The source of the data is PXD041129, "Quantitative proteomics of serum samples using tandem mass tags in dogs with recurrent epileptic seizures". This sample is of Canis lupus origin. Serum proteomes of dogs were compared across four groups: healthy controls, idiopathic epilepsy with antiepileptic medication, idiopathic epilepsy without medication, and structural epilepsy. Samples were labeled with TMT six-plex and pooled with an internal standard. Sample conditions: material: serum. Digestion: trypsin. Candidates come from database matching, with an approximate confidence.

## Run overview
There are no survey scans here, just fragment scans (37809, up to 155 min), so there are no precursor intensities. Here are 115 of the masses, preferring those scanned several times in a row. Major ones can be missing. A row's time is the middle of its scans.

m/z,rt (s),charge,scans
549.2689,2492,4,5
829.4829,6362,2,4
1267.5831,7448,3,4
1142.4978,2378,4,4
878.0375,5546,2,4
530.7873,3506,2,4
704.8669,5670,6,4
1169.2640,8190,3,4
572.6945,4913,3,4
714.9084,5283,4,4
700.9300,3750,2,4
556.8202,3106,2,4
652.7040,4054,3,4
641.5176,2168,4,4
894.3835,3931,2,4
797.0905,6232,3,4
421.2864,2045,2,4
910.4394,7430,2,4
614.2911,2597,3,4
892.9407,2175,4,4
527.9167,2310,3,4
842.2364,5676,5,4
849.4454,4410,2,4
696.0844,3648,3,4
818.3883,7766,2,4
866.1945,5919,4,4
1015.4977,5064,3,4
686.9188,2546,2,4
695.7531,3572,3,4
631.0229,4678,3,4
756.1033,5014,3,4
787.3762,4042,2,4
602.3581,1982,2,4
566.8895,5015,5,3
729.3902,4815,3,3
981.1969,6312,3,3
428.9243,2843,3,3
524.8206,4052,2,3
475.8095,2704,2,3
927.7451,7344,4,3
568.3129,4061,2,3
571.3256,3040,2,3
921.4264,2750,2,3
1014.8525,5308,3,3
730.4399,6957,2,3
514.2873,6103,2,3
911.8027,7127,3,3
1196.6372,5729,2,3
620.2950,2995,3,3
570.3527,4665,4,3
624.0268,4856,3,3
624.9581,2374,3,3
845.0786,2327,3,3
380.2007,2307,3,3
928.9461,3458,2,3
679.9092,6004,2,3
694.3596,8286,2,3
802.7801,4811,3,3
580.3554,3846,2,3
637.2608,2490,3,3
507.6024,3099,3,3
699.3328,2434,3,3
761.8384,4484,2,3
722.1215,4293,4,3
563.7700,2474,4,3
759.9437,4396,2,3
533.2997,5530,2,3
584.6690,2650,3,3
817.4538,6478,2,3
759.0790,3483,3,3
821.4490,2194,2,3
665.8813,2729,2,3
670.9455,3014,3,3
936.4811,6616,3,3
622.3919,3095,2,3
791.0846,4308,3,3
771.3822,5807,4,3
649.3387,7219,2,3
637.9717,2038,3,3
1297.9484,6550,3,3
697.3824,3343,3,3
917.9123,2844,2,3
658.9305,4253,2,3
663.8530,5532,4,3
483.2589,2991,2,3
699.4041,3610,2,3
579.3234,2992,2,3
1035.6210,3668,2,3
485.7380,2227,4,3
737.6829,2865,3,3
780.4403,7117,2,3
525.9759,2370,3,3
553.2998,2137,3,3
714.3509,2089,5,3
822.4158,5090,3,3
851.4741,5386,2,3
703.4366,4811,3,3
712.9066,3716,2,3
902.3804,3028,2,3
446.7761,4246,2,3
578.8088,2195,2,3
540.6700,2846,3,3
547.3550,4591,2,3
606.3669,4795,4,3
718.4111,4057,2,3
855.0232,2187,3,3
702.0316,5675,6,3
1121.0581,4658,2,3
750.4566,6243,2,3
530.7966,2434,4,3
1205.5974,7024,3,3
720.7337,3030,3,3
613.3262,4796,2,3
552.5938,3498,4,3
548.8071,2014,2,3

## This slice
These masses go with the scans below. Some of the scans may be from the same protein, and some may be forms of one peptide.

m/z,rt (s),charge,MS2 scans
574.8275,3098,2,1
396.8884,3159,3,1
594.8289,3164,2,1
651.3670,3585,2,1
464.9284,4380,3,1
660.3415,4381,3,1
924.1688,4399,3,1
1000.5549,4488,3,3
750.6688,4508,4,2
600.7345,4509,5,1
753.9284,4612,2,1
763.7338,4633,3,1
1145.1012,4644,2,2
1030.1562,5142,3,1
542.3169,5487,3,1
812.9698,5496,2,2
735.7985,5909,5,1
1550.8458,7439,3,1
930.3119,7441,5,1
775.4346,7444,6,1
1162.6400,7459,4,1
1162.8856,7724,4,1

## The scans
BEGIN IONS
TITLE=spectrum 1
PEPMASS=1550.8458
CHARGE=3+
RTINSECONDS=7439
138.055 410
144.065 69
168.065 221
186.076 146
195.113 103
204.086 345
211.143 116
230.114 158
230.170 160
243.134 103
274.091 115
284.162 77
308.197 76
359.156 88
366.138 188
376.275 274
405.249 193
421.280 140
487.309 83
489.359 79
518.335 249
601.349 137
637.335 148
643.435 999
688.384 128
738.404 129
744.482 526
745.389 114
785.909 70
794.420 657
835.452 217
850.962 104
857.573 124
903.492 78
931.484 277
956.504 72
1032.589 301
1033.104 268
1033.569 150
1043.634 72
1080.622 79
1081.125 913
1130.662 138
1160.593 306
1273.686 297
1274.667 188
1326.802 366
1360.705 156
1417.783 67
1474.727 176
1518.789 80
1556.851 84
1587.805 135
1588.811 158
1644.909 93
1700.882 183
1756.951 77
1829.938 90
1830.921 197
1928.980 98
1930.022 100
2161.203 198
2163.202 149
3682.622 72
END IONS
Match: (+229.16)-SGLNSGWTQLSNLLEVTGAESLPPPLLSTEPVSWITPGLK(+229.16) selected as M+3
Certainty: 60%
Other possibilities: (+229.16)-SGLNSGWTQLSN(+0.98)LLEVTGAESLPPPLLSTEPVSWITPGLK(+229.16) selected as M+2 (confidence 40%)
Deamidation and a 13C precursor both add about 1 Da.
Fragment assignments for the first candidate: 195.113 internal-PP; 211.143 internal-LP; 230.114 internal-TQ; 230.170 tag ion; 243.134 internal-LE; 284.162 internal-PVS; 308.197 internal-LPP; 359.156 internal-TGAE; 376.275 y1; 405.249 internal-LPPP; 421.280 internal-PPLL; 487.309 b3; 489.359 y2; 518.335 internal-PPPLL; 601.349 b4; 643.435 y4; 688.384 b5; 744.482 y5; 857.573 y6; 903.492 a7; 931.484 b7; 1032.589 y17^2+; 1043.634 y7; 1081.125 y18^2+; 1130.662 y8; 1160.593 b9; 1273.686 b10; 1326.802 y10; 1360.705 b11; 1474.727 b12; 1587.805 b13; 1588.811 b13 13C; 1829.938 b15

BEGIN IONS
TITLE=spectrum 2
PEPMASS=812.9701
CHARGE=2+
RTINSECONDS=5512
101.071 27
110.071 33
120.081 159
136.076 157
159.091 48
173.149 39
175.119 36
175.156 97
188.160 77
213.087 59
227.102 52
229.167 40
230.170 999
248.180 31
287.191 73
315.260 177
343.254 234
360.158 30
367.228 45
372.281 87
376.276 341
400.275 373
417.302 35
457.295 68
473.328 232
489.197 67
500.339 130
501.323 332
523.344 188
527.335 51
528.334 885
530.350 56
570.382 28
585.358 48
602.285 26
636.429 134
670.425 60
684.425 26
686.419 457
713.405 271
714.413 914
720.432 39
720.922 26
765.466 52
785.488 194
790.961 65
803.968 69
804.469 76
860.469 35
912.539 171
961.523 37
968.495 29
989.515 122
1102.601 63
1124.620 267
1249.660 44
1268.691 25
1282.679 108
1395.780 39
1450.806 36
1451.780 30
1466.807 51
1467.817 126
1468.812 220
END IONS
Match: (+229.16)-LGTPDFELFK(+229.16)
Certainty: 99%
Fragment assignments: 120.081 F immonium; 230.170 tag ion; 315.260 a1; 343.254 b1; 360.158 internal-PDF; 372.281 a2; 376.276 y1; 400.275 b2; 473.328 a3; 489.197 internal-PDFE; 501.323 b3; 523.344 y2; 602.285 internal-PDFEL; 636.429 y3; 713.405 b5; 765.466 y4; 803.968 parent-18^2+; 804.469 parent-18^2+ 13C; 860.469 b6; 912.539 y5; 961.523 a7; 989.515 b7; 1102.601 b8; 1124.620 y7; 1249.660 b9; 1282.679 y9

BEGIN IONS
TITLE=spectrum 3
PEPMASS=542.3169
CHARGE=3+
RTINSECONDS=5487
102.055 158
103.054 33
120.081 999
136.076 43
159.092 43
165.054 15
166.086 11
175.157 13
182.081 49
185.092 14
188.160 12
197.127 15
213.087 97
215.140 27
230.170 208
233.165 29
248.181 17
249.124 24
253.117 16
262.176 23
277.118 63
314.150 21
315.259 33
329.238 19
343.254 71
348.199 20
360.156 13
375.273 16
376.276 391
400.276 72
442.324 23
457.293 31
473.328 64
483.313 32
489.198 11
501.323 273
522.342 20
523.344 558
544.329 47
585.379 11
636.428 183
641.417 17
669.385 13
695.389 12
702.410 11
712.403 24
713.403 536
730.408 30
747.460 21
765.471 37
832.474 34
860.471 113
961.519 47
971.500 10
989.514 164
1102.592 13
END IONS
The same neutral mass as scan 2, in a different charge state and at about the same time. The peaks in common include that scan's b5, b6, b7, b8, y1, y2, y3 and y4.
Match: (+229.16)-LGTPDFELFK(+229.16)
Certainty: 99%
Fragment assignments: 102.055 E immonium; 120.081 F immonium; 185.092 internal-PD-28; 213.087 internal-PD; 230.170 tag ion; 249.124 internal-FE-28; 262.176 y2^2+; 277.118 internal-FE; 315.259 a1; 343.254 b1; 360.156 internal-PDF; 376.276 y1; 400.276 b2; 473.328 a3; 483.313 b3-18; 489.198 internal-PDFE; 501.323 b3; 523.344 y2; 636.428 y3; 695.389 b5-18; 713.403 b5; 747.460 y4-18; 765.471 y4; 832.474 a6; 860.471 b6; 961.519 a7; 971.500 b7-18; 989.514 b7; 1102.592 b8

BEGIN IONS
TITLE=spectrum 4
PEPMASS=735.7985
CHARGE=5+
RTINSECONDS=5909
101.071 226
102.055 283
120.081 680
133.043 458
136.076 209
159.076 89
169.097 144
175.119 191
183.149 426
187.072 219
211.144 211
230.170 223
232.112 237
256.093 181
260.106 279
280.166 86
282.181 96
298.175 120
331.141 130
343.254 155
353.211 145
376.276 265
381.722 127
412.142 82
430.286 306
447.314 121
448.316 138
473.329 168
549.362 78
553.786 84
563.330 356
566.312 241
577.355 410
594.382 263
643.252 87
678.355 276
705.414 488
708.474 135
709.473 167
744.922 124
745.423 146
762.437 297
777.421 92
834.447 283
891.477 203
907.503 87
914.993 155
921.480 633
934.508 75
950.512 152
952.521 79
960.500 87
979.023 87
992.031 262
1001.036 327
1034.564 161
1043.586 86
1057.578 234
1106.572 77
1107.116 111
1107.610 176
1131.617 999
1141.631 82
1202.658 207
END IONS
Match: (+229.16)-LSFQGESAGLLRPGADATLVC(+57.02)VAPLSGVDFQLR selected as M+1
Certainty: 99%
Fragment assignments: 101.071 Q immonium; 102.055 E immonium; 120.081 F immonium; 133.043 C(cam) immonium; 159.076 internal-SA; 169.097 internal-AP; 175.119 y1; 183.149 internal-PL-28; 187.072 internal-GE; 211.144 internal-PL; 230.170 tag ion; 232.112 internal-VC(+57.02)-28; 260.106 internal-VC(+57.02); 280.166 internal-PLS-18; 282.181 internal-APL; 298.175 internal-PLS; 331.141 internal-C(+57.02)VA; 343.254 b1; 430.286 b2; 549.362 a3; 563.330 y4; 566.312 y10^2+; 577.355 b3; 678.355 y5; 705.414 b4; 744.922 b12^2+; 745.423 b12^2+ 13C; 762.437 b5; 777.421 y6; 834.447 y7; 891.477 b6; 914.993 b16^2+; 921.480 y8; 950.512 b17^2+; 960.500 b7-18; 992.031 b18-18^2+; 1001.036 b18^2+; 1034.564 y9; 1057.578 b19^2+; 1106.572 b9; 1107.116 b20^2+; 1107.610 b20^2+ 13C; 1131.617 y10; 1202.658 y11

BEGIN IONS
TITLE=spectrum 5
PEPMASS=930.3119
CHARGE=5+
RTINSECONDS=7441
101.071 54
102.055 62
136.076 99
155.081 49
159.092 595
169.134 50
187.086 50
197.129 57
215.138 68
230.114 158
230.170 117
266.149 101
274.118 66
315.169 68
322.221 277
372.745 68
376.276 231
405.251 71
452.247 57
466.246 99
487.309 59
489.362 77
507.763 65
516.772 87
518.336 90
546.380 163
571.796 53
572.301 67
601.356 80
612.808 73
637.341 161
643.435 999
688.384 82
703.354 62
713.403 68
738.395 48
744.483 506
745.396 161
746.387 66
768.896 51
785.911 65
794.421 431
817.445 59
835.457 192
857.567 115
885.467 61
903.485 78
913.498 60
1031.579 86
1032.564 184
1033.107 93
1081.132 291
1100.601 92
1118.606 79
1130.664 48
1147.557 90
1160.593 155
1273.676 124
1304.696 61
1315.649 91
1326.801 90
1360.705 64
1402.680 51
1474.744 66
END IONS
Match: (+229.16)-SGLNSGWTQLSNLLEVTGAESLPPPLLSTEPVSWITPGLK(+229.16)
Certainty: 90%
Fragment assignments: 101.071 Q immonium; 102.055 E immonium; 155.081 internal-PG; 159.092 W immonium; 169.134 internal-PV-28; 197.129 internal-PV; 215.138 internal-IT; 230.114 internal-TQ; 230.170 tag ion; 274.118 internal-SW; 315.169 internal-LNS; 322.221 y4^2+; 372.745 y5^2+; 376.276 y1; 405.251 internal-LPPP; 487.309 b3; 489.362 y2; 518.336 internal-PPPLL; 546.380 y3; 601.356 b4; 643.435 y4; 688.384 b5; 744.483 y5; 857.567 y6; 1081.132 y18^2+; 1160.593 b9; 1273.676 b10; 1326.801 y10; 1360.705 b11; 1474.744 b12

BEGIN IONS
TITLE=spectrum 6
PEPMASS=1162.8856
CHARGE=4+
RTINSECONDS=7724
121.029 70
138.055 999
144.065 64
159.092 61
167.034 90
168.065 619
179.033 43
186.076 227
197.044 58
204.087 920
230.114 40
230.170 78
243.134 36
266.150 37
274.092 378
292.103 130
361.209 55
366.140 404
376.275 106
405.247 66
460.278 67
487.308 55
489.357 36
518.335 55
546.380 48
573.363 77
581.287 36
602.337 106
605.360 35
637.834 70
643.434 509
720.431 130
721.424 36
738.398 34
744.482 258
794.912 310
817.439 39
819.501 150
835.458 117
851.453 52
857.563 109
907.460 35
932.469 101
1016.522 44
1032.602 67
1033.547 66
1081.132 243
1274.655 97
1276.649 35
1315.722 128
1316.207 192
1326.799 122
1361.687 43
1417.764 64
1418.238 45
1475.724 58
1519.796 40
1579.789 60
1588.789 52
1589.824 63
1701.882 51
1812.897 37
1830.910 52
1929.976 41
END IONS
Against scan 5, the neutral mass is about 0.99 Da heavier. Shared peaks include scan 5's y1, y2, y3, y4, y5, y6, y10 and y18^2+. Moved by the same mass: that scan's b4 to 602.337, b10 to 1274.655, b11 to 1361.687, b12 to 1475.724.
Match: (+229.16)-SGLN(+0.98)SGWTQLSNLLEVTGAESLPPPLLSTEPVSWITPGLK(+229.16)
Certainty: 90%
Fragment assignments: 159.092 W immonium; 230.114 internal-TGA; 230.170 tag ion; 376.275 y1; 405.247 internal-LPPP; 487.308 b3; 489.357 y2; 518.335 internal-PPPLL; 546.380 y3; 602.337 b4; 605.360 internal-PPPLLS; 643.434 y4; 744.482 y5; 857.563 y6; 932.469 b7; 1032.602 y17^2+; 1081.132 y18^2+; 1274.655 b10; 1326.799 y10; 1361.687 b11; 1475.724 b12; 1588.789 b13; 1701.882 b14; 1812.897 b15-18; 1830.910 b15; 1929.976 b16

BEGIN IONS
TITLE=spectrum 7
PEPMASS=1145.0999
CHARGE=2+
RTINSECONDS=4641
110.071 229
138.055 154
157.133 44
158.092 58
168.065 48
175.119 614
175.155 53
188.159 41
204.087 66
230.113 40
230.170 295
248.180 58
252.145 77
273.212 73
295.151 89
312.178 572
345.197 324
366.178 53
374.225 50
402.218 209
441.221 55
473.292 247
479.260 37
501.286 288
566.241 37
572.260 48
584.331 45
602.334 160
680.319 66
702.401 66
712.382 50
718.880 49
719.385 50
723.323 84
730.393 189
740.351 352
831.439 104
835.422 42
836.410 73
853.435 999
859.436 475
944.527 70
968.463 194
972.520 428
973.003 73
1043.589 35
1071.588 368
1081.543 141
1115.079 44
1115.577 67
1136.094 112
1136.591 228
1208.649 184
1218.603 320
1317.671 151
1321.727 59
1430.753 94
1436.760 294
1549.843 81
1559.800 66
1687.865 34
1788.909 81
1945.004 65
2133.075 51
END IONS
Match: (+229.16)-DGVTQELVHLDLPAMEHR
Certainty: 99%
Fragment assignments: 110.071 H immonium; 158.092 y1-17; 175.119 y1; 230.113 internal-TQ; 230.170 tag ion; 295.151 y2-17; 312.178 y2; 345.197 b1; 366.178 internal-HLD; 374.225 a2; 402.218 b2; 441.221 y3; 473.292 a3; 479.260 internal-ELVH; 501.286 b3; 566.241 internal-PAMEH; 572.260 y4; 602.334 b4; 702.401 a5; 712.382 b5-18; 718.880 b11^2+; 719.385 b11^2+ 13C; 723.323 y6-17; 730.393 b5; 740.351 y6; 831.439 a6; 835.422 y7-18; 836.410 y7-17; 853.435 y7; 859.436 b6; 944.527 a7; 968.463 y8; 972.520 b7; 973.003 y17^2+; 1043.589 a8; 1071.588 b8; 1081.543 y9; 1136.094 parent-18^2+; 1136.591 parent-17^2+; 1208.649 b9; 1218.603 y10; 1317.671 y11; 1321.727 b10; 1430.753 y12; 1436.760 b11; 1549.843 b12; 1559.800 y13; 1687.865 y14; 1788.909 y15; 1945.004 y17

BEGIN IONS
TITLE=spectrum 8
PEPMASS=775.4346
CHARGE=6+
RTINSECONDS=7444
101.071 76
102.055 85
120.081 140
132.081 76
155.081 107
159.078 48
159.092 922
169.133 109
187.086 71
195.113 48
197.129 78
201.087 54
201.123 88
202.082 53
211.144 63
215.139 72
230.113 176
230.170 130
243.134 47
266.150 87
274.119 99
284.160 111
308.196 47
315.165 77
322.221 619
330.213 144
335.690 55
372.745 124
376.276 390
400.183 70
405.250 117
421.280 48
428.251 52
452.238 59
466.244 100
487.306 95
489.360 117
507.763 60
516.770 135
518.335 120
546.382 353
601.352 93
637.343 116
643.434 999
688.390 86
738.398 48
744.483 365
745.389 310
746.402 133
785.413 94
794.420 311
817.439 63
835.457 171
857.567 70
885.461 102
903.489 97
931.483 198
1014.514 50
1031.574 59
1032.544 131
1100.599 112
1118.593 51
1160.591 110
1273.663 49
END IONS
Same neutral mass as scan 5, at another charge and at about the same time. Recurring here: that scan's y1, y2, y3, y4, y4^2+, y5, y5^2+ and y6.
Match: (+229.16)-SGLNSGWTQLSNLLEVTGAESLPPPLLSTEPVSWITPGLK(+229.16)
Certainty: 90%
Fragment assignments: 101.071 Q immonium; 102.055 E immonium; 155.081 internal-PG; 159.078 internal-TG; 159.092 W immonium; 169.133 internal-PV-28; 195.113 internal-PP; 197.129 internal-PV; 201.087 internal-AE; 201.123 internal-LS; 202.082 internal-NS; 211.144 internal-LP; 215.139 internal-IT; 230.113 internal-TQ; 230.170 tag ion; 243.134 internal-LE; 266.150 internal-PVS-18; 274.119 internal-SW; 284.160 internal-PVS; 308.196 internal-LPP; 315.165 internal-LNS; 322.221 y4^2+; 372.745 y5^2+; 376.276 y1; 405.250 internal-LPPP; 421.280 internal-PPLL; 428.251 internal-LSNL; 487.306 b3; 489.360 y2; 518.335 internal-PPPLL; 546.382 y3; 601.352 b4; 643.434 y4; 688.390 b5; 744.483 y5; 857.567 y6; 903.489 a7; 931.483 b7; 1014.514 b8-18; 1160.591 b9

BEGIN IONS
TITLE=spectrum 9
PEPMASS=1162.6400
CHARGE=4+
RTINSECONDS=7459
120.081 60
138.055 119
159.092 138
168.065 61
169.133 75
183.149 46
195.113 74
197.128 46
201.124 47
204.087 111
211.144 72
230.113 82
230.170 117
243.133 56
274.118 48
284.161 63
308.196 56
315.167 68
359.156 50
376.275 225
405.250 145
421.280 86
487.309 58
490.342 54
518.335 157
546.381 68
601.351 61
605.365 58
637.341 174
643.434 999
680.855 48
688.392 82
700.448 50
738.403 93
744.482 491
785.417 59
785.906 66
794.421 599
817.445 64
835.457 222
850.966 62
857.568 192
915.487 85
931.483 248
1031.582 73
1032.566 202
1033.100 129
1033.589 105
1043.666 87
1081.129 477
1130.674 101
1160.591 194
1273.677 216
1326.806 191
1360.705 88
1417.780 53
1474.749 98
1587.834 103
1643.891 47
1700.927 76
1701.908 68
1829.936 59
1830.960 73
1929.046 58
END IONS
The same neutral mass as scan 5, at another charge and at about the same time. Recurring here: scan 5's b12, y1, y3, y4, y5, y6, y10 and y18^2+.
Match: (+229.16)-SGLNSGWTQLSNLLEVTGAESLPPPLLSTEPVSWITPGLK(+229.16)
Certainty: 99%
Fragment assignments: 159.092 W immonium; 169.133 internal-PV-28; 183.149 internal-LP-28; 195.113 internal-PP; 197.128 internal-PV; 201.124 internal-LS; 211.144 internal-LP; 230.113 internal-TQ; 230.170 tag ion; 243.133 internal-LE; 274.118 internal-SW; 284.161 internal-PVS; 308.196 internal-LPP; 315.167 internal-LNS; 359.156 internal-TGAE; 376.275 y1; 405.250 internal-LPPP; 421.280 internal-PPLL; 487.309 b3; 518.335 internal-PPPLL; 546.381 y3; 601.351 b4; 605.365 internal-PPPLLS; 643.434 y4; 744.482 y5; 857.568 y6; 931.483 b7; 1081.129 y18^2+; 1130.674 y8; 1160.591 b9; 1273.677 b10; 1326.806 y10; 1360.705 b11; 1474.749 b12; 1587.834 b13; 1700.927 b14; 1929.046 b16

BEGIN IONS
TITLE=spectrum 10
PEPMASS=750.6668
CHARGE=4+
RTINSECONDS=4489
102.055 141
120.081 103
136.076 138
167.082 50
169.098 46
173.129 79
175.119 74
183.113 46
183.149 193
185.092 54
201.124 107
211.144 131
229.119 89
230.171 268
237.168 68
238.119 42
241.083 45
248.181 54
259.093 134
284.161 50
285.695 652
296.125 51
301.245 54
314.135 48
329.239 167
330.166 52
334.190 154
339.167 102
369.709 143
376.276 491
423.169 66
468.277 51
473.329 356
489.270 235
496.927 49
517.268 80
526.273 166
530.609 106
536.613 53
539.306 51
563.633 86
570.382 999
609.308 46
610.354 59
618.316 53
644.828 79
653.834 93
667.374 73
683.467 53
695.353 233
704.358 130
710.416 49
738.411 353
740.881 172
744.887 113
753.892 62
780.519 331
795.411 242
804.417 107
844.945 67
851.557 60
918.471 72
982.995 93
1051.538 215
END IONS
Match: (+229.16)-THAAGAPSEPSATVTVEELAAPLPPK(+229.16)
Certainty: 99%
Fragment assignments: 102.055 E immonium; 167.082 internal-PS-18; 169.098 internal-AP; 173.129 internal-TV-28; 183.113 internal-TV-18; 183.149 internal-PL-28; 185.092 internal-PS; 201.124 internal-TV; 211.144 internal-PL; 229.119 internal-VE; 230.171 tag ion; 237.168 y2^2+; 241.083 internal-EE-18; 259.093 internal-EE; 285.695 y3^2+; 296.125 internal-PSE-18; 314.135 internal-PSE; 330.166 internal-TVE; 334.190 b5^2+; 369.709 b6^2+; 376.276 y1; 468.277 b2; 473.329 y2; 517.268 b9-18^2+; 526.273 b9^2+; 570.382 y3; 609.308 b11-18^2+; 610.354 b4; 618.316 b11^2+; 644.828 b12-18^2+; 653.834 b12^2+; 667.374 b5; 683.467 y4; 695.353 b13-18^2+; 704.358 b13^2+; 710.416 a6; 738.411 b6; 744.887 b14-18^2+; 753.892 b14^2+; 780.519 y5; 795.411 b15-18^2+; 804.417 b15^2+; 844.945 b16-18^2+; 851.557 y6; 918.471 b17^2+; 982.995 b18^2+; 1051.538 b9

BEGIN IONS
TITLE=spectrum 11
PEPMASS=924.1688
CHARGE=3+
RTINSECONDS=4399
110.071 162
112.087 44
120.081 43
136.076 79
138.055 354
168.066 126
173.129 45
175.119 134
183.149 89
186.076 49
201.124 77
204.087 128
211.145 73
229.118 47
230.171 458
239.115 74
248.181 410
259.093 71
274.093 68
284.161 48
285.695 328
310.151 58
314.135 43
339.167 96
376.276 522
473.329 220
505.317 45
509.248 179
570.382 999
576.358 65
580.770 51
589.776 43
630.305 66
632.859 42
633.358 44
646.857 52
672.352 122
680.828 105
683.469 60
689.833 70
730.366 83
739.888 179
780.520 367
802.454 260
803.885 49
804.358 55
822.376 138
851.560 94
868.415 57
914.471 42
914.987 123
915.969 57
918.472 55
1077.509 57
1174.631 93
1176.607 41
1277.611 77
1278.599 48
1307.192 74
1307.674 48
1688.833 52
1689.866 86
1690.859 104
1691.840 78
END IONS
Against scan 10, this peptide measures about 229.15 Da lighter. Recurring here: that scan's y1, y2, y3, y3^2+, y4, y5 and y6. Moved by the same mass, divided by the ion's charge: scan 10's b6 to 509.248, b9 to 822.376, b13^2+ to 589.776, b15^2+ to 689.833, b17^2+ to 803.885.
Match: THAAGAPSEPSATVTVEELAAPLPPK(+229.16)
Certainty: 99%
Fragment assignments: 110.071 H immonium; 173.129 internal-TV-28; 183.149 internal-PL-28; 201.124 internal-TV; 211.145 internal-PL; 229.118 internal-VE; 230.171 tag ion; 239.115 b2; 259.093 internal-EE; 285.695 y3^2+; 310.151 b3; 314.135 internal-PSE; 376.276 y1; 473.329 y2; 509.248 b6; 570.382 y3; 580.770 b13-18^2+; 589.776 b13^2+; 630.305 b14-18^2+; 680.828 b15-18^2+; 683.469 y4; 689.833 b15^2+; 730.366 b16-18^2+; 780.520 y5; 803.885 b17^2+; 804.358 b9-18; 822.376 b9; 851.560 y6; 868.415 b18^2+; 1277.611 b14

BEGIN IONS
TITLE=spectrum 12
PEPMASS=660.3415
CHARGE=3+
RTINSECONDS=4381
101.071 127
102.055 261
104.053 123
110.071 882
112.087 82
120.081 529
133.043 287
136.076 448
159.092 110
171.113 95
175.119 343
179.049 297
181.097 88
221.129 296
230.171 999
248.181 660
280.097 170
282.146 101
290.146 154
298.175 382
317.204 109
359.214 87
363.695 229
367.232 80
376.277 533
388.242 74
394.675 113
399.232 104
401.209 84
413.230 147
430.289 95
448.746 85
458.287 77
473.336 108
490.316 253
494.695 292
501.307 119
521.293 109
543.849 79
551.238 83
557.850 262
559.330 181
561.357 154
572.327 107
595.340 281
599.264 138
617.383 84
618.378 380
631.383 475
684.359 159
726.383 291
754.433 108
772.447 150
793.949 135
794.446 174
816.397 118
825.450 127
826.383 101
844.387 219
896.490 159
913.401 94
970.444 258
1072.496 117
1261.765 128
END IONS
Match: (+229.16)-HLDMVALGSGGLYTC(+57.02)R
Certainty: 99%
Fragment assignments: 104.053 M immonium; 110.071 H immonium; 112.087 R-17 immonium; 133.043 C(cam) immonium; 136.076 Y immonium; 175.119 y1; 230.171 tag ion; 298.175 b3^2+; 363.695 b4^2+; 367.232 b1; 413.230 b5^2+; 448.746 b6^2+; 595.340 b3; 599.264 y4; 726.383 b4; 825.450 b5; 826.383 y7; 896.490 b6; 970.444 y9

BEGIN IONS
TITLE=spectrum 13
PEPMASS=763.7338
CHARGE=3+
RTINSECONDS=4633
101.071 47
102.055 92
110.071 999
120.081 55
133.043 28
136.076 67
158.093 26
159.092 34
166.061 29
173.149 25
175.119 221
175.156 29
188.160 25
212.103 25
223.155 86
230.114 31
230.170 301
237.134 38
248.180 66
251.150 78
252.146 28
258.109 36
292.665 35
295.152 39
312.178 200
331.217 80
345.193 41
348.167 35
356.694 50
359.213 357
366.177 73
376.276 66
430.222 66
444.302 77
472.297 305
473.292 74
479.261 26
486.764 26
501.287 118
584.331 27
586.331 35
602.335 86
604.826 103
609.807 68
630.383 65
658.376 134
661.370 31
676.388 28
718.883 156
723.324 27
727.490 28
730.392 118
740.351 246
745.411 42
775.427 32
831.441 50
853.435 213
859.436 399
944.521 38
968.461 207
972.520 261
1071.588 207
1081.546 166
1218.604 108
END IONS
Same neutral mass as scan 7, at another charge and at about the same time. The peaks in common include scan 7's b11^2+, y1, y2, y6, y7, y8, y9 and y10.
Match: (+229.16)-DGVTQELVHLDLPAMEHR
Certainty: 99%
Fragment assignments: 101.071 Q immonium; 102.055 E immonium; 110.071 H immonium; 158.093 y1-17; 175.119 y1; 212.103 internal-TQ-18; 223.155 internal-HL-28; 230.114 internal-TQ; 230.170 tag ion; 237.134 internal-VH; 251.150 internal-HL; 258.109 internal-QE; 295.152 y2-17; 312.178 y2; 366.177 internal-HLD; 473.292 a3; 479.261 internal-ELVH; 501.287 b3; 602.335 b4; 604.826 b9^2+; 609.807 y10^2+; 661.370 b10^2+; 718.883 b11^2+; 723.324 y6-17; 730.392 b5; 740.351 y6; 775.427 b12^2+; 831.441 a6; 853.435 y7; 859.436 b6; 944.521 a7; 968.461 y8; 972.520 b7; 1071.588 b8; 1081.546 y9; 1218.604 y10

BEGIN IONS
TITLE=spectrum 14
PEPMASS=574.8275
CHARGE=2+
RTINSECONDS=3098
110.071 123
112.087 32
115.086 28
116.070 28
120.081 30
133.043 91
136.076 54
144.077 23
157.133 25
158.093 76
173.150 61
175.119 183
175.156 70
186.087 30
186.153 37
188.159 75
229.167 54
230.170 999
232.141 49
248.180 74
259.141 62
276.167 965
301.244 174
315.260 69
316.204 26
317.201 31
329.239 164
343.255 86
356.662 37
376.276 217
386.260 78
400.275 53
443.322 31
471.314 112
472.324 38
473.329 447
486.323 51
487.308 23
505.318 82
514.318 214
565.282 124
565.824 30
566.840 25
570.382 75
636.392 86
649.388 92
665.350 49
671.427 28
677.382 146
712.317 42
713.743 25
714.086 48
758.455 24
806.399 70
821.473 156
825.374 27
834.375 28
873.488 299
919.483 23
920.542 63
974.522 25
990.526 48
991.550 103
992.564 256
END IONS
Match: (+229.16)-LGAVTSDTR
Certainty: 99%
Fragment assignments: 112.087 R-17 immonium; 158.093 y1-17; 175.119 y1; 230.170 tag ion; 259.141 y2-17; 276.167 y2; 315.260 a1; 343.255 b1; 400.275 b2; 443.322 a3; 471.314 b3; 565.824 parent-18^2+; 570.382 b4; 671.427 b5; 758.455 b6; 806.399 y8; 873.488 b7

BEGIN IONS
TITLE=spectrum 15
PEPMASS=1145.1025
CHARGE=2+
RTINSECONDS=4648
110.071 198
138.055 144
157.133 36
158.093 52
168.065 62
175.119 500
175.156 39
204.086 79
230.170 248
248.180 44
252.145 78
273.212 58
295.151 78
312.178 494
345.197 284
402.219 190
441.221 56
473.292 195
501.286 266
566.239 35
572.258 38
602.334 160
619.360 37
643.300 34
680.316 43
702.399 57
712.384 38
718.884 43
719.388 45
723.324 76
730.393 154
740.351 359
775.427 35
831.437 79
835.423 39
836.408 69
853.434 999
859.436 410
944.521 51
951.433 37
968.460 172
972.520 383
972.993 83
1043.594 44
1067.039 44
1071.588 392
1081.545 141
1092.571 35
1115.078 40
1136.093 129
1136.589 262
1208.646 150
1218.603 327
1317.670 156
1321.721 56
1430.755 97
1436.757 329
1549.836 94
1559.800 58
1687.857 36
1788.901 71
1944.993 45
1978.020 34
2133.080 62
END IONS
The same precursor as scan 7 and at about the same time. Recurring here: that scan's y10, y11, y12, y13, y14, y15, y17 and y17^2+.
Match: (+229.16)-DGVTQELVHLDLPAMEHR
Certainty: 99%
Fragment assignments: 110.071 H immonium; 158.093 y1-17; 175.119 y1; 230.170 tag ion; 295.151 y2-17; 312.178 y2; 345.197 b1; 402.219 b2; 441.221 y3; 473.292 a3; 501.286 b3; 566.239 internal-PAMEH; 572.258 y4; 602.334 b4; 643.300 y5; 702.399 a5; 712.384 b5-18; 718.884 b11^2+; 719.388 b11^2+ 13C; 723.324 y6-17; 730.393 b5; 740.351 y6; 775.427 b12^2+; 831.437 a6; 835.423 y7-18; 836.408 y7-17; 853.434 y7; 859.436 b6; 944.521 a7; 951.433 y8-17; 968.460 y8; 972.520 b7; 972.993 y17^2+; 1043.594 a8; 1071.588 b8; 1081.545 y9; 1136.093 parent-18^2+; 1136.589 parent-17^2+; 1208.646 b9; 1218.603 y10; 1317.670 y11; 1321.721 b10; 1430.755 y12; 1436.757 b11; 1549.836 b12; 1559.800 y13; 1687.857 y14; 1788.901 y15; 1944.993 y17; 1978.020 b16

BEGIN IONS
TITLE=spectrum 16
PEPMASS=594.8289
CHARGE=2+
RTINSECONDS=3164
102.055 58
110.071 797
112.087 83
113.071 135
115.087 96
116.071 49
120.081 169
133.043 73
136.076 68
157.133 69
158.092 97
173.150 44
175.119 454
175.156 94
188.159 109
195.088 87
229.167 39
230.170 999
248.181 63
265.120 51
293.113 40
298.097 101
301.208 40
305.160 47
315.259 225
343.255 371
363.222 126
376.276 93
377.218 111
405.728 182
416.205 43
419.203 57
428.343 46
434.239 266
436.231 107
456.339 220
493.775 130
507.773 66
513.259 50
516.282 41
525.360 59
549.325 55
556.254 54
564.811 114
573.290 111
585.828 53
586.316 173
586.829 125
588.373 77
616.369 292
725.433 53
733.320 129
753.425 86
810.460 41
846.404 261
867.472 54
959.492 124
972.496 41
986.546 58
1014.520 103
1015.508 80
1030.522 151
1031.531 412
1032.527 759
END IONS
Match: (+229.16)-LLC(+57.02)HGGFR
Certainty: 99%
Fragment assignments: 110.071 H immonium; 112.087 R-17 immonium; 120.081 F immonium; 133.043 C(cam) immonium; 158.092 y1-17; 175.119 y1; 195.088 internal-HG; 230.170 tag ion; 298.097 internal-C(+57.02)H; 305.160 y2-17; 315.259 a1; 343.255 b1; 377.218 b4^2+; 405.728 b5^2+; 419.203 y4-17; 428.343 a2; 434.239 b6^2+; 436.231 y4; 456.339 b2; 507.773 b7^2+; 573.290 y5; 585.828 parent-18^2+; 586.316 parent-17^2+; 588.373 a3; 616.369 b3; 725.433 a4; 733.320 y6; 753.425 b4; 846.404 y7; 867.472 b6

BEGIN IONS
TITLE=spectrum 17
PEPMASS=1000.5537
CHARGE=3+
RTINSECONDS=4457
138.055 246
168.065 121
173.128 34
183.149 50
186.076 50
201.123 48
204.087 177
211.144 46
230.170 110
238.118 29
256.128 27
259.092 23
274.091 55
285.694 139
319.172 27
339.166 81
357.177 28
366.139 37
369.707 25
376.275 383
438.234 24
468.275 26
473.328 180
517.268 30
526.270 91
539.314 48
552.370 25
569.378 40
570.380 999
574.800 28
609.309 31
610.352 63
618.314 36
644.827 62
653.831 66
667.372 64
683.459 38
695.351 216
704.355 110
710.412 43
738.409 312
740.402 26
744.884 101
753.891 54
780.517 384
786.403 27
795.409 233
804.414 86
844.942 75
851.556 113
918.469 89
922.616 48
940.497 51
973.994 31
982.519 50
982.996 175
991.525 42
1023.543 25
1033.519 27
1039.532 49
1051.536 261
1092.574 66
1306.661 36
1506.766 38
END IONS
The same neutral mass as scan 10, in a different charge state. Recurring here: that scan's b18^2+, y1, y2, y3, y3^2+, y4, y5 and y6.
Match: (+229.16)-THAAGAPSEPSATVTVEELAAPLPPK(+229.16)
Certainty: 99%
Fragment assignments: 173.128 internal-TV-28; 183.149 internal-PL-28; 201.123 internal-TV; 211.144 internal-PL; 230.170 tag ion; 238.118 internal-APS-18; 256.128 internal-APS; 259.092 internal-EE; 285.694 y3^2+; 357.177 internal-PSAT; 369.707 b6^2+; 376.275 y1; 468.275 b2; 473.328 y2; 517.268 b9-18^2+; 526.270 b9^2+; 539.314 b3; 552.370 y3-18; 570.380 y3; 574.800 b10^2+; 609.309 b11-18^2+; 610.352 b4; 618.314 b11^2+; 644.827 b12-18^2+; 653.831 b12^2+; 667.372 b5; 683.459 y4; 695.351 b13-18^2+; 704.355 b13^2+; 710.412 a6; 738.409 b6; 744.884 b14-18^2+; 753.891 b14^2+; 780.517 y5; 795.409 b15-18^2+; 804.414 b15^2+; 844.942 b16-18^2+; 851.556 y6; 918.469 b17^2+; 982.996 b18^2+; 1023.543 a9; 1033.519 b9-18; 1039.532 b19^2+; 1051.536 b9; 1306.661 b12; 1506.766 b14

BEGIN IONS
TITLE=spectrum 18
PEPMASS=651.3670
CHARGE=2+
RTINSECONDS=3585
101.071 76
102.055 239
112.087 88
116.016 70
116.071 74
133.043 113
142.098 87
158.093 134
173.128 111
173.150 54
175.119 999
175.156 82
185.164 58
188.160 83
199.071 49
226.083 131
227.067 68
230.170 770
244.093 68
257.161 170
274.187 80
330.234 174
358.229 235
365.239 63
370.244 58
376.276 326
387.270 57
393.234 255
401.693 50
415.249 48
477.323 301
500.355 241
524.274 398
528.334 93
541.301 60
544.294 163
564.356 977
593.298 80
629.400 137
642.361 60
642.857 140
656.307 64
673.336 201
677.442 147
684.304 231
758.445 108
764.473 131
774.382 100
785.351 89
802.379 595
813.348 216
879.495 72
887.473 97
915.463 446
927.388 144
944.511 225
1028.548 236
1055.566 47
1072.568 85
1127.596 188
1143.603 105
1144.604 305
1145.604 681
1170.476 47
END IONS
Match: (+229.16)-QGEEELLVR
Certainty: 99%
Fragment assignments: 101.071 Q immonium; 102.055 E immonium; 112.087 R-17 immonium; 158.093 y1-17; 175.119 y1; 230.170 tag ion; 257.161 y2-17; 274.187 y2; 330.234 a1; 358.229 b1; 370.244 y3-17; 387.270 y3; 415.249 b2; 500.355 y4; 544.294 b3; 629.400 y5; 642.361 parent-18^2+; 642.857 parent-17^2+; 656.307 b4-17; 673.336 b4; 758.445 y6; 774.382 a5; 785.351 b5-17; 802.379 b5; 887.473 a6; 915.463 b6; 944.511 y8; 1028.548 b7
Likely interfering peptide: (+229.16)-YM(+15.99)C(+57.02)ENQDSISTK(+229.16) (3+, m/z 650.65): 376.276 y1; 477.323 y2; 564.356 y3; 677.442 y4; 764.473 y5; 879.495 y6

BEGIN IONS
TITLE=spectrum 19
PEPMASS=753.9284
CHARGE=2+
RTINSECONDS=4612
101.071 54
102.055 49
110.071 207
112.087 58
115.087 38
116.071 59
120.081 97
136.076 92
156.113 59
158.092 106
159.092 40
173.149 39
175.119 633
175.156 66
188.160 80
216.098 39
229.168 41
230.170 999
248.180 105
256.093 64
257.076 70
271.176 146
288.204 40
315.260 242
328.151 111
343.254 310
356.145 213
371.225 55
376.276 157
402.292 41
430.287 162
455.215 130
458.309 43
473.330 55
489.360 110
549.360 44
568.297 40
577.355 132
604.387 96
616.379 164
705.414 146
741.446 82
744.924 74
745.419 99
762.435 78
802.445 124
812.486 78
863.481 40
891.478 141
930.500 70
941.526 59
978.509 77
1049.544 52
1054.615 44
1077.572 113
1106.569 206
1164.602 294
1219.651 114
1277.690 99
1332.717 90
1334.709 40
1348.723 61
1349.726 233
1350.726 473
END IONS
Match: (+229.16)-LSFQGESAGLLR
Certainty: 99%
Fragment assignments: 101.071 Q immonium; 102.055 E immonium; 112.087 R-17 immonium; 120.081 F immonium; 158.092 y1-17; 175.119 y1; 216.098 internal-SAG; 230.170 tag ion; 271.176 y2-17; 288.204 y2; 315.260 a1; 343.254 b1; 402.292 a2; 430.287 b2; 458.309 y4; 549.360 a3; 577.355 b3; 616.379 y6; 705.414 b4; 744.924 parent-18^2+; 745.419 y7; 762.435 b5; 802.445 y8; 863.481 a6; 891.478 b6; 930.500 y9; 978.509 b7; 1049.544 b8; 1077.572 y10; 1106.569 b9; 1164.602 y11; 1219.651 b10

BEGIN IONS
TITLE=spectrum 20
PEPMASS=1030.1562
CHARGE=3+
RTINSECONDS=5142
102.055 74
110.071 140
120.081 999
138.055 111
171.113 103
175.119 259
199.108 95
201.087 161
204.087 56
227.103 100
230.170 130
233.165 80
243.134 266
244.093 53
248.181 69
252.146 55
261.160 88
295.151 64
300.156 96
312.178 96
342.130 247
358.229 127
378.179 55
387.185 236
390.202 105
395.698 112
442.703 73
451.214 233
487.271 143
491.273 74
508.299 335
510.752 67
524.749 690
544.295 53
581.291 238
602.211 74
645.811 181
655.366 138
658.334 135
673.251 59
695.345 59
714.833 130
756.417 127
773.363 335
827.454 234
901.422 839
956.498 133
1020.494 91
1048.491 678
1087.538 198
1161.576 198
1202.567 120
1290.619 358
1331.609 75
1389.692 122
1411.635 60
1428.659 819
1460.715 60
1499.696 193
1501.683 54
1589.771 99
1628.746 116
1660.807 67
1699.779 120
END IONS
Match: (+229.16)-QEGNDQFLEVAEAPEDMEATFPVHR
Certainty: 99%
Fragment assignments: 102.055 E immonium; 110.071 H immonium; 120.081 F immonium; 171.113 internal-VA; 175.119 y1; 199.108 internal-PE-28; 201.087 internal-AE; 227.103 internal-PE; 230.170 tag ion; 233.165 internal-FL-28; 243.134 internal-LE; 244.093 internal-DQ; 261.160 internal-FL; 295.151 y2-17; 300.156 internal-EVA; 312.178 y2; 342.130 internal-PED; 358.229 b1; 390.202 internal-FLE; 487.271 b2; 491.273 y4-17; 508.299 y4; 544.295 b3; 602.211 internal-PEDME; 655.366 y5; 658.334 b4; 673.251 internal-PEDMEA; 714.833 y12^2+; 756.417 y6; 773.363 b5; 827.454 y7; 901.422 b6; 956.498 y8; 1020.494 a7; 1048.491 b7; 1087.538 y9; 1161.576 b8; 1202.567 y10; 1290.619 b9; 1331.609 y11; 1389.692 b10; 1411.635 y12-17; 1428.659 y12; 1460.715 b11; 1499.696 y13; 1589.771 b12; 1628.746 y14; 1660.807 b13; 1699.779 y15

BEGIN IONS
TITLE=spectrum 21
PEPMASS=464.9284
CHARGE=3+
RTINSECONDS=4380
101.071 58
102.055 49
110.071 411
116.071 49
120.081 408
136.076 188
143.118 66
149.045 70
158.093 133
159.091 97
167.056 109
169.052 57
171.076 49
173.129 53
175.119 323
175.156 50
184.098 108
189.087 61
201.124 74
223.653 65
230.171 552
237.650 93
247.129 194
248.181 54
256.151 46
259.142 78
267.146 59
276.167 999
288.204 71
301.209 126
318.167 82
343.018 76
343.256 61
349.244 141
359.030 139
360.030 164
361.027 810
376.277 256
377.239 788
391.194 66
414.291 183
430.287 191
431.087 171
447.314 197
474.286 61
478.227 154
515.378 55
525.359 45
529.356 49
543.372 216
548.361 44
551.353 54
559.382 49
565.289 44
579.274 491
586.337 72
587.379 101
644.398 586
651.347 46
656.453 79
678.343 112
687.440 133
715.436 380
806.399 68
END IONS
Against scan 14, the neutral mass is about 244.12 Da heavier. The peaks in common include scan 14's y1, y2 and y8. Moved by the same mass: that scan's b1 to 587.379 (b3 here), b2 to 644.398 (b4 here), b3 to 715.436 (b5 here).
Match: (+229.16)-FPLGAVTSDTR
Certainty: 99%
Fragment assignments: 120.081 F immonium; 158.093 y1-17; 171.076 internal-TS-18; 173.129 internal-VT-28; 175.119 y1; 189.087 internal-TS; 201.124 internal-VT; 230.171 tag ion; 259.142 y2-17; 276.167 y2; 349.244 a1; 377.239 b1; 391.194 y3; 478.227 y4; 559.382 a3; 579.274 y5; 587.379 b3; 644.398 b4; 678.343 y6; 687.440 a5; 715.436 b5; 806.399 y8

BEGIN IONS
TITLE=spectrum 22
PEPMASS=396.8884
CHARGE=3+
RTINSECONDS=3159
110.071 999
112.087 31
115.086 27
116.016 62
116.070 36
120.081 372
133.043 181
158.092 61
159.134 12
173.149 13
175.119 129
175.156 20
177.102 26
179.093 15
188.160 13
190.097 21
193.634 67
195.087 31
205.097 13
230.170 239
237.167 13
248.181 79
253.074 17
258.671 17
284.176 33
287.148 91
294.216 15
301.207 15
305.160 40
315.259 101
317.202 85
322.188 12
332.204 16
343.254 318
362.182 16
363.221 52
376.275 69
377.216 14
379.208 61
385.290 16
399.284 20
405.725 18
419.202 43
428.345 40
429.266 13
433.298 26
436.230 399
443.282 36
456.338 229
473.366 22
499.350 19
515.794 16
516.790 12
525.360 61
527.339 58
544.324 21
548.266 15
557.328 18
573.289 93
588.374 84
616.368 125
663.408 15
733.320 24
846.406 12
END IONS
The same neutral mass as scan 16, in a different charge state and at about the same time. The peaks in common include scan 16's b3, b4^2+, b5^2+, y1, y4, y5, y6 and y7.
Match: (+229.16)-LLC(+57.02)HGGFR
Certainty: 99%
Fragment assignments: 110.071 H immonium; 112.087 R-17 immonium; 120.081 F immonium; 133.043 C(cam) immonium; 158.092 y1-17; 175.119 y1; 177.102 internal-GF-28; 195.087 internal-HG; 205.097 internal-GF; 230.170 tag ion; 287.148 y5^2+; 305.160 y2-17; 315.259 a1; 322.188 y2; 343.254 b1; 362.182 y3-17; 377.216 b4^2+; 379.208 y3; 405.725 b5^2+; 419.202 y4-17; 428.345 a2; 436.230 y4; 456.338 b2; 573.289 y5; 588.374 a3; 616.368 b3; 733.320 y6; 846.406 y7

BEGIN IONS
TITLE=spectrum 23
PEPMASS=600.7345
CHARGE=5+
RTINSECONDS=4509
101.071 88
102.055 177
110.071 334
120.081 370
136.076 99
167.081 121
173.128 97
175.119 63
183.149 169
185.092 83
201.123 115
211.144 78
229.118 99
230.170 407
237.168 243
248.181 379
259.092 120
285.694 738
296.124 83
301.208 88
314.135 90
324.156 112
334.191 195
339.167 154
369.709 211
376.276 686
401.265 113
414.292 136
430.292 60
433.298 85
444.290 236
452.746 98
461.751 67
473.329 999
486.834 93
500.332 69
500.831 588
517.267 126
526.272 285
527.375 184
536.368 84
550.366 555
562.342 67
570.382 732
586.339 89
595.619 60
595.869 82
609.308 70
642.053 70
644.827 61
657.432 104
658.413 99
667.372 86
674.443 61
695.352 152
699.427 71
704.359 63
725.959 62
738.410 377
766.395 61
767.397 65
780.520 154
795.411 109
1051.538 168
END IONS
Same neutral mass as scan 10, in a different charge state and at about the same time. Recurring here: scan 10's b9^2+, b13^2+, y1, y2, y2^2+, y3, y3^2+ and y5.
Match: (+229.16)-THAAGAPSEPSATVTVEELAAPLPPK(+229.16)
Certainty: 90%
Fragment assignments: 102.055 E immonium; 110.071 H immonium; 167.081 internal-PS-18; 173.128 internal-TV-28; 183.149 internal-PL-28; 185.092 internal-PS; 201.123 internal-TV; 211.144 internal-PL; 229.118 internal-VE; 230.170 tag ion; 237.168 y2^2+; 259.092 internal-EE; 285.694 y3^2+; 296.124 internal-PSE-18; 314.135 internal-PSE; 334.191 b5^2+; 369.709 b6^2+; 376.276 y1; 452.746 b8-18^2+; 461.751 b8^2+; 473.329 y2; 517.267 b9-18^2+; 526.272 b9^2+; 570.382 y3; 609.308 b11-18^2+; 644.827 b12-18^2+; 667.372 b5; 695.352 b13-18^2+; 704.359 b13^2+; 738.410 b6; 780.520 y5; 795.411 b15-18^2+; 1051.538 b9

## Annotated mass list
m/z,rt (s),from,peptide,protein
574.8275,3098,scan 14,(+229.16)-LGAVTSDTR,A1BG
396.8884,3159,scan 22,(+229.16)-LLC(+57.02)HGGFR,A1BG
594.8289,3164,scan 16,(+229.16)-LLC(+57.02)HGGFR,A1BG
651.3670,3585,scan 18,(+229.16)-QGEEELLVR,A1BG
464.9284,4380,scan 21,(+229.16)-FPLGAVTSDTR,A1BG
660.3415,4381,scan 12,(+229.16)-HLDMVALGSGGLYTC(+57.02)R,A1BG
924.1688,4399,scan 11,THAAGAPSEPSATVTVEELAAPLPPK(+229.16),A1BG
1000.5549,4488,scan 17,(+229.16)-THAAGAPSEPSATVTVEELAAPLPPK(+229.16),A1BG
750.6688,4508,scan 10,(+229.16)-THAAGAPSEPSATVTVEELAAPLPPK(+229.16),A1BG
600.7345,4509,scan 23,(+229.16)-THAAGAPSEPSATVTVEELAAPLPPK(+229.16),A1BG
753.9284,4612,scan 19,(+229.16)-LSFQGESAGLLR,A1BG
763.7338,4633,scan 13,(+229.16)-DGVTQELVHLDLPAMEHR,A1BG
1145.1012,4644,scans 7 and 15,(+229.16)-DGVTQELVHLDLPAMEHR,A1BG
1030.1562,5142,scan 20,(+229.16)-QEGNDQFLEVAEAPEDMEATFPVHR,A1BG
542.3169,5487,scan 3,(+229.16)-LGTPDFELFK(+229.16),A1BG
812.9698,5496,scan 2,(+229.16)-LGTPDFELFK(+229.16),A1BG
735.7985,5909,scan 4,(+229.16)-LSFQGESAGLLRPGADATLVC(+57.02)VAPLSGVDFQLR selected as M+1,A1BG
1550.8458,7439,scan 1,(+229.16)-SGLNSGWTQLSNLLEVTGAESLPPPLLSTEPVSWITPGLK(+229.16) selected as M+3 (uncertain),A1BG
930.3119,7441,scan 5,(+229.16)-SGLNSGWTQLSNLLEVTGAESLPPPLLSTEPVSWITPGLK(+229.16),A1BG
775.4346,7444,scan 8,(+229.16)-SGLNSGWTQLSNLLEVTGAESLPPPLLSTEPVSWITPGLK(+229.16),A1BG
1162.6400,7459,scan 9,(+229.16)-SGLNSGWTQLSNLLEVTGAESLPPPLLSTEPVSWITPGLK(+229.16),A1BG
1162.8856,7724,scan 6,(+229.16)-SGLN(+0.98)SGWTQLSNLLEVTGAESLPPPLLSTEPVSWITPGLK(+229.16),A1BG

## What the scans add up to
- Scans 1, 2, 3, 4, 5, 6, 7, 8, 9, 10, 11, 12, 13, 14, 15, 16, 17, 18, 19, 20, 21, 22 and 23: 12 peptides of Alpha-1-B glycoprotein (A1BG, A0A8I3MIF9). These scans cover residues 144-182, 189-228, 231-238, 246-270, 280-347 and 359-374 of its 597 residues.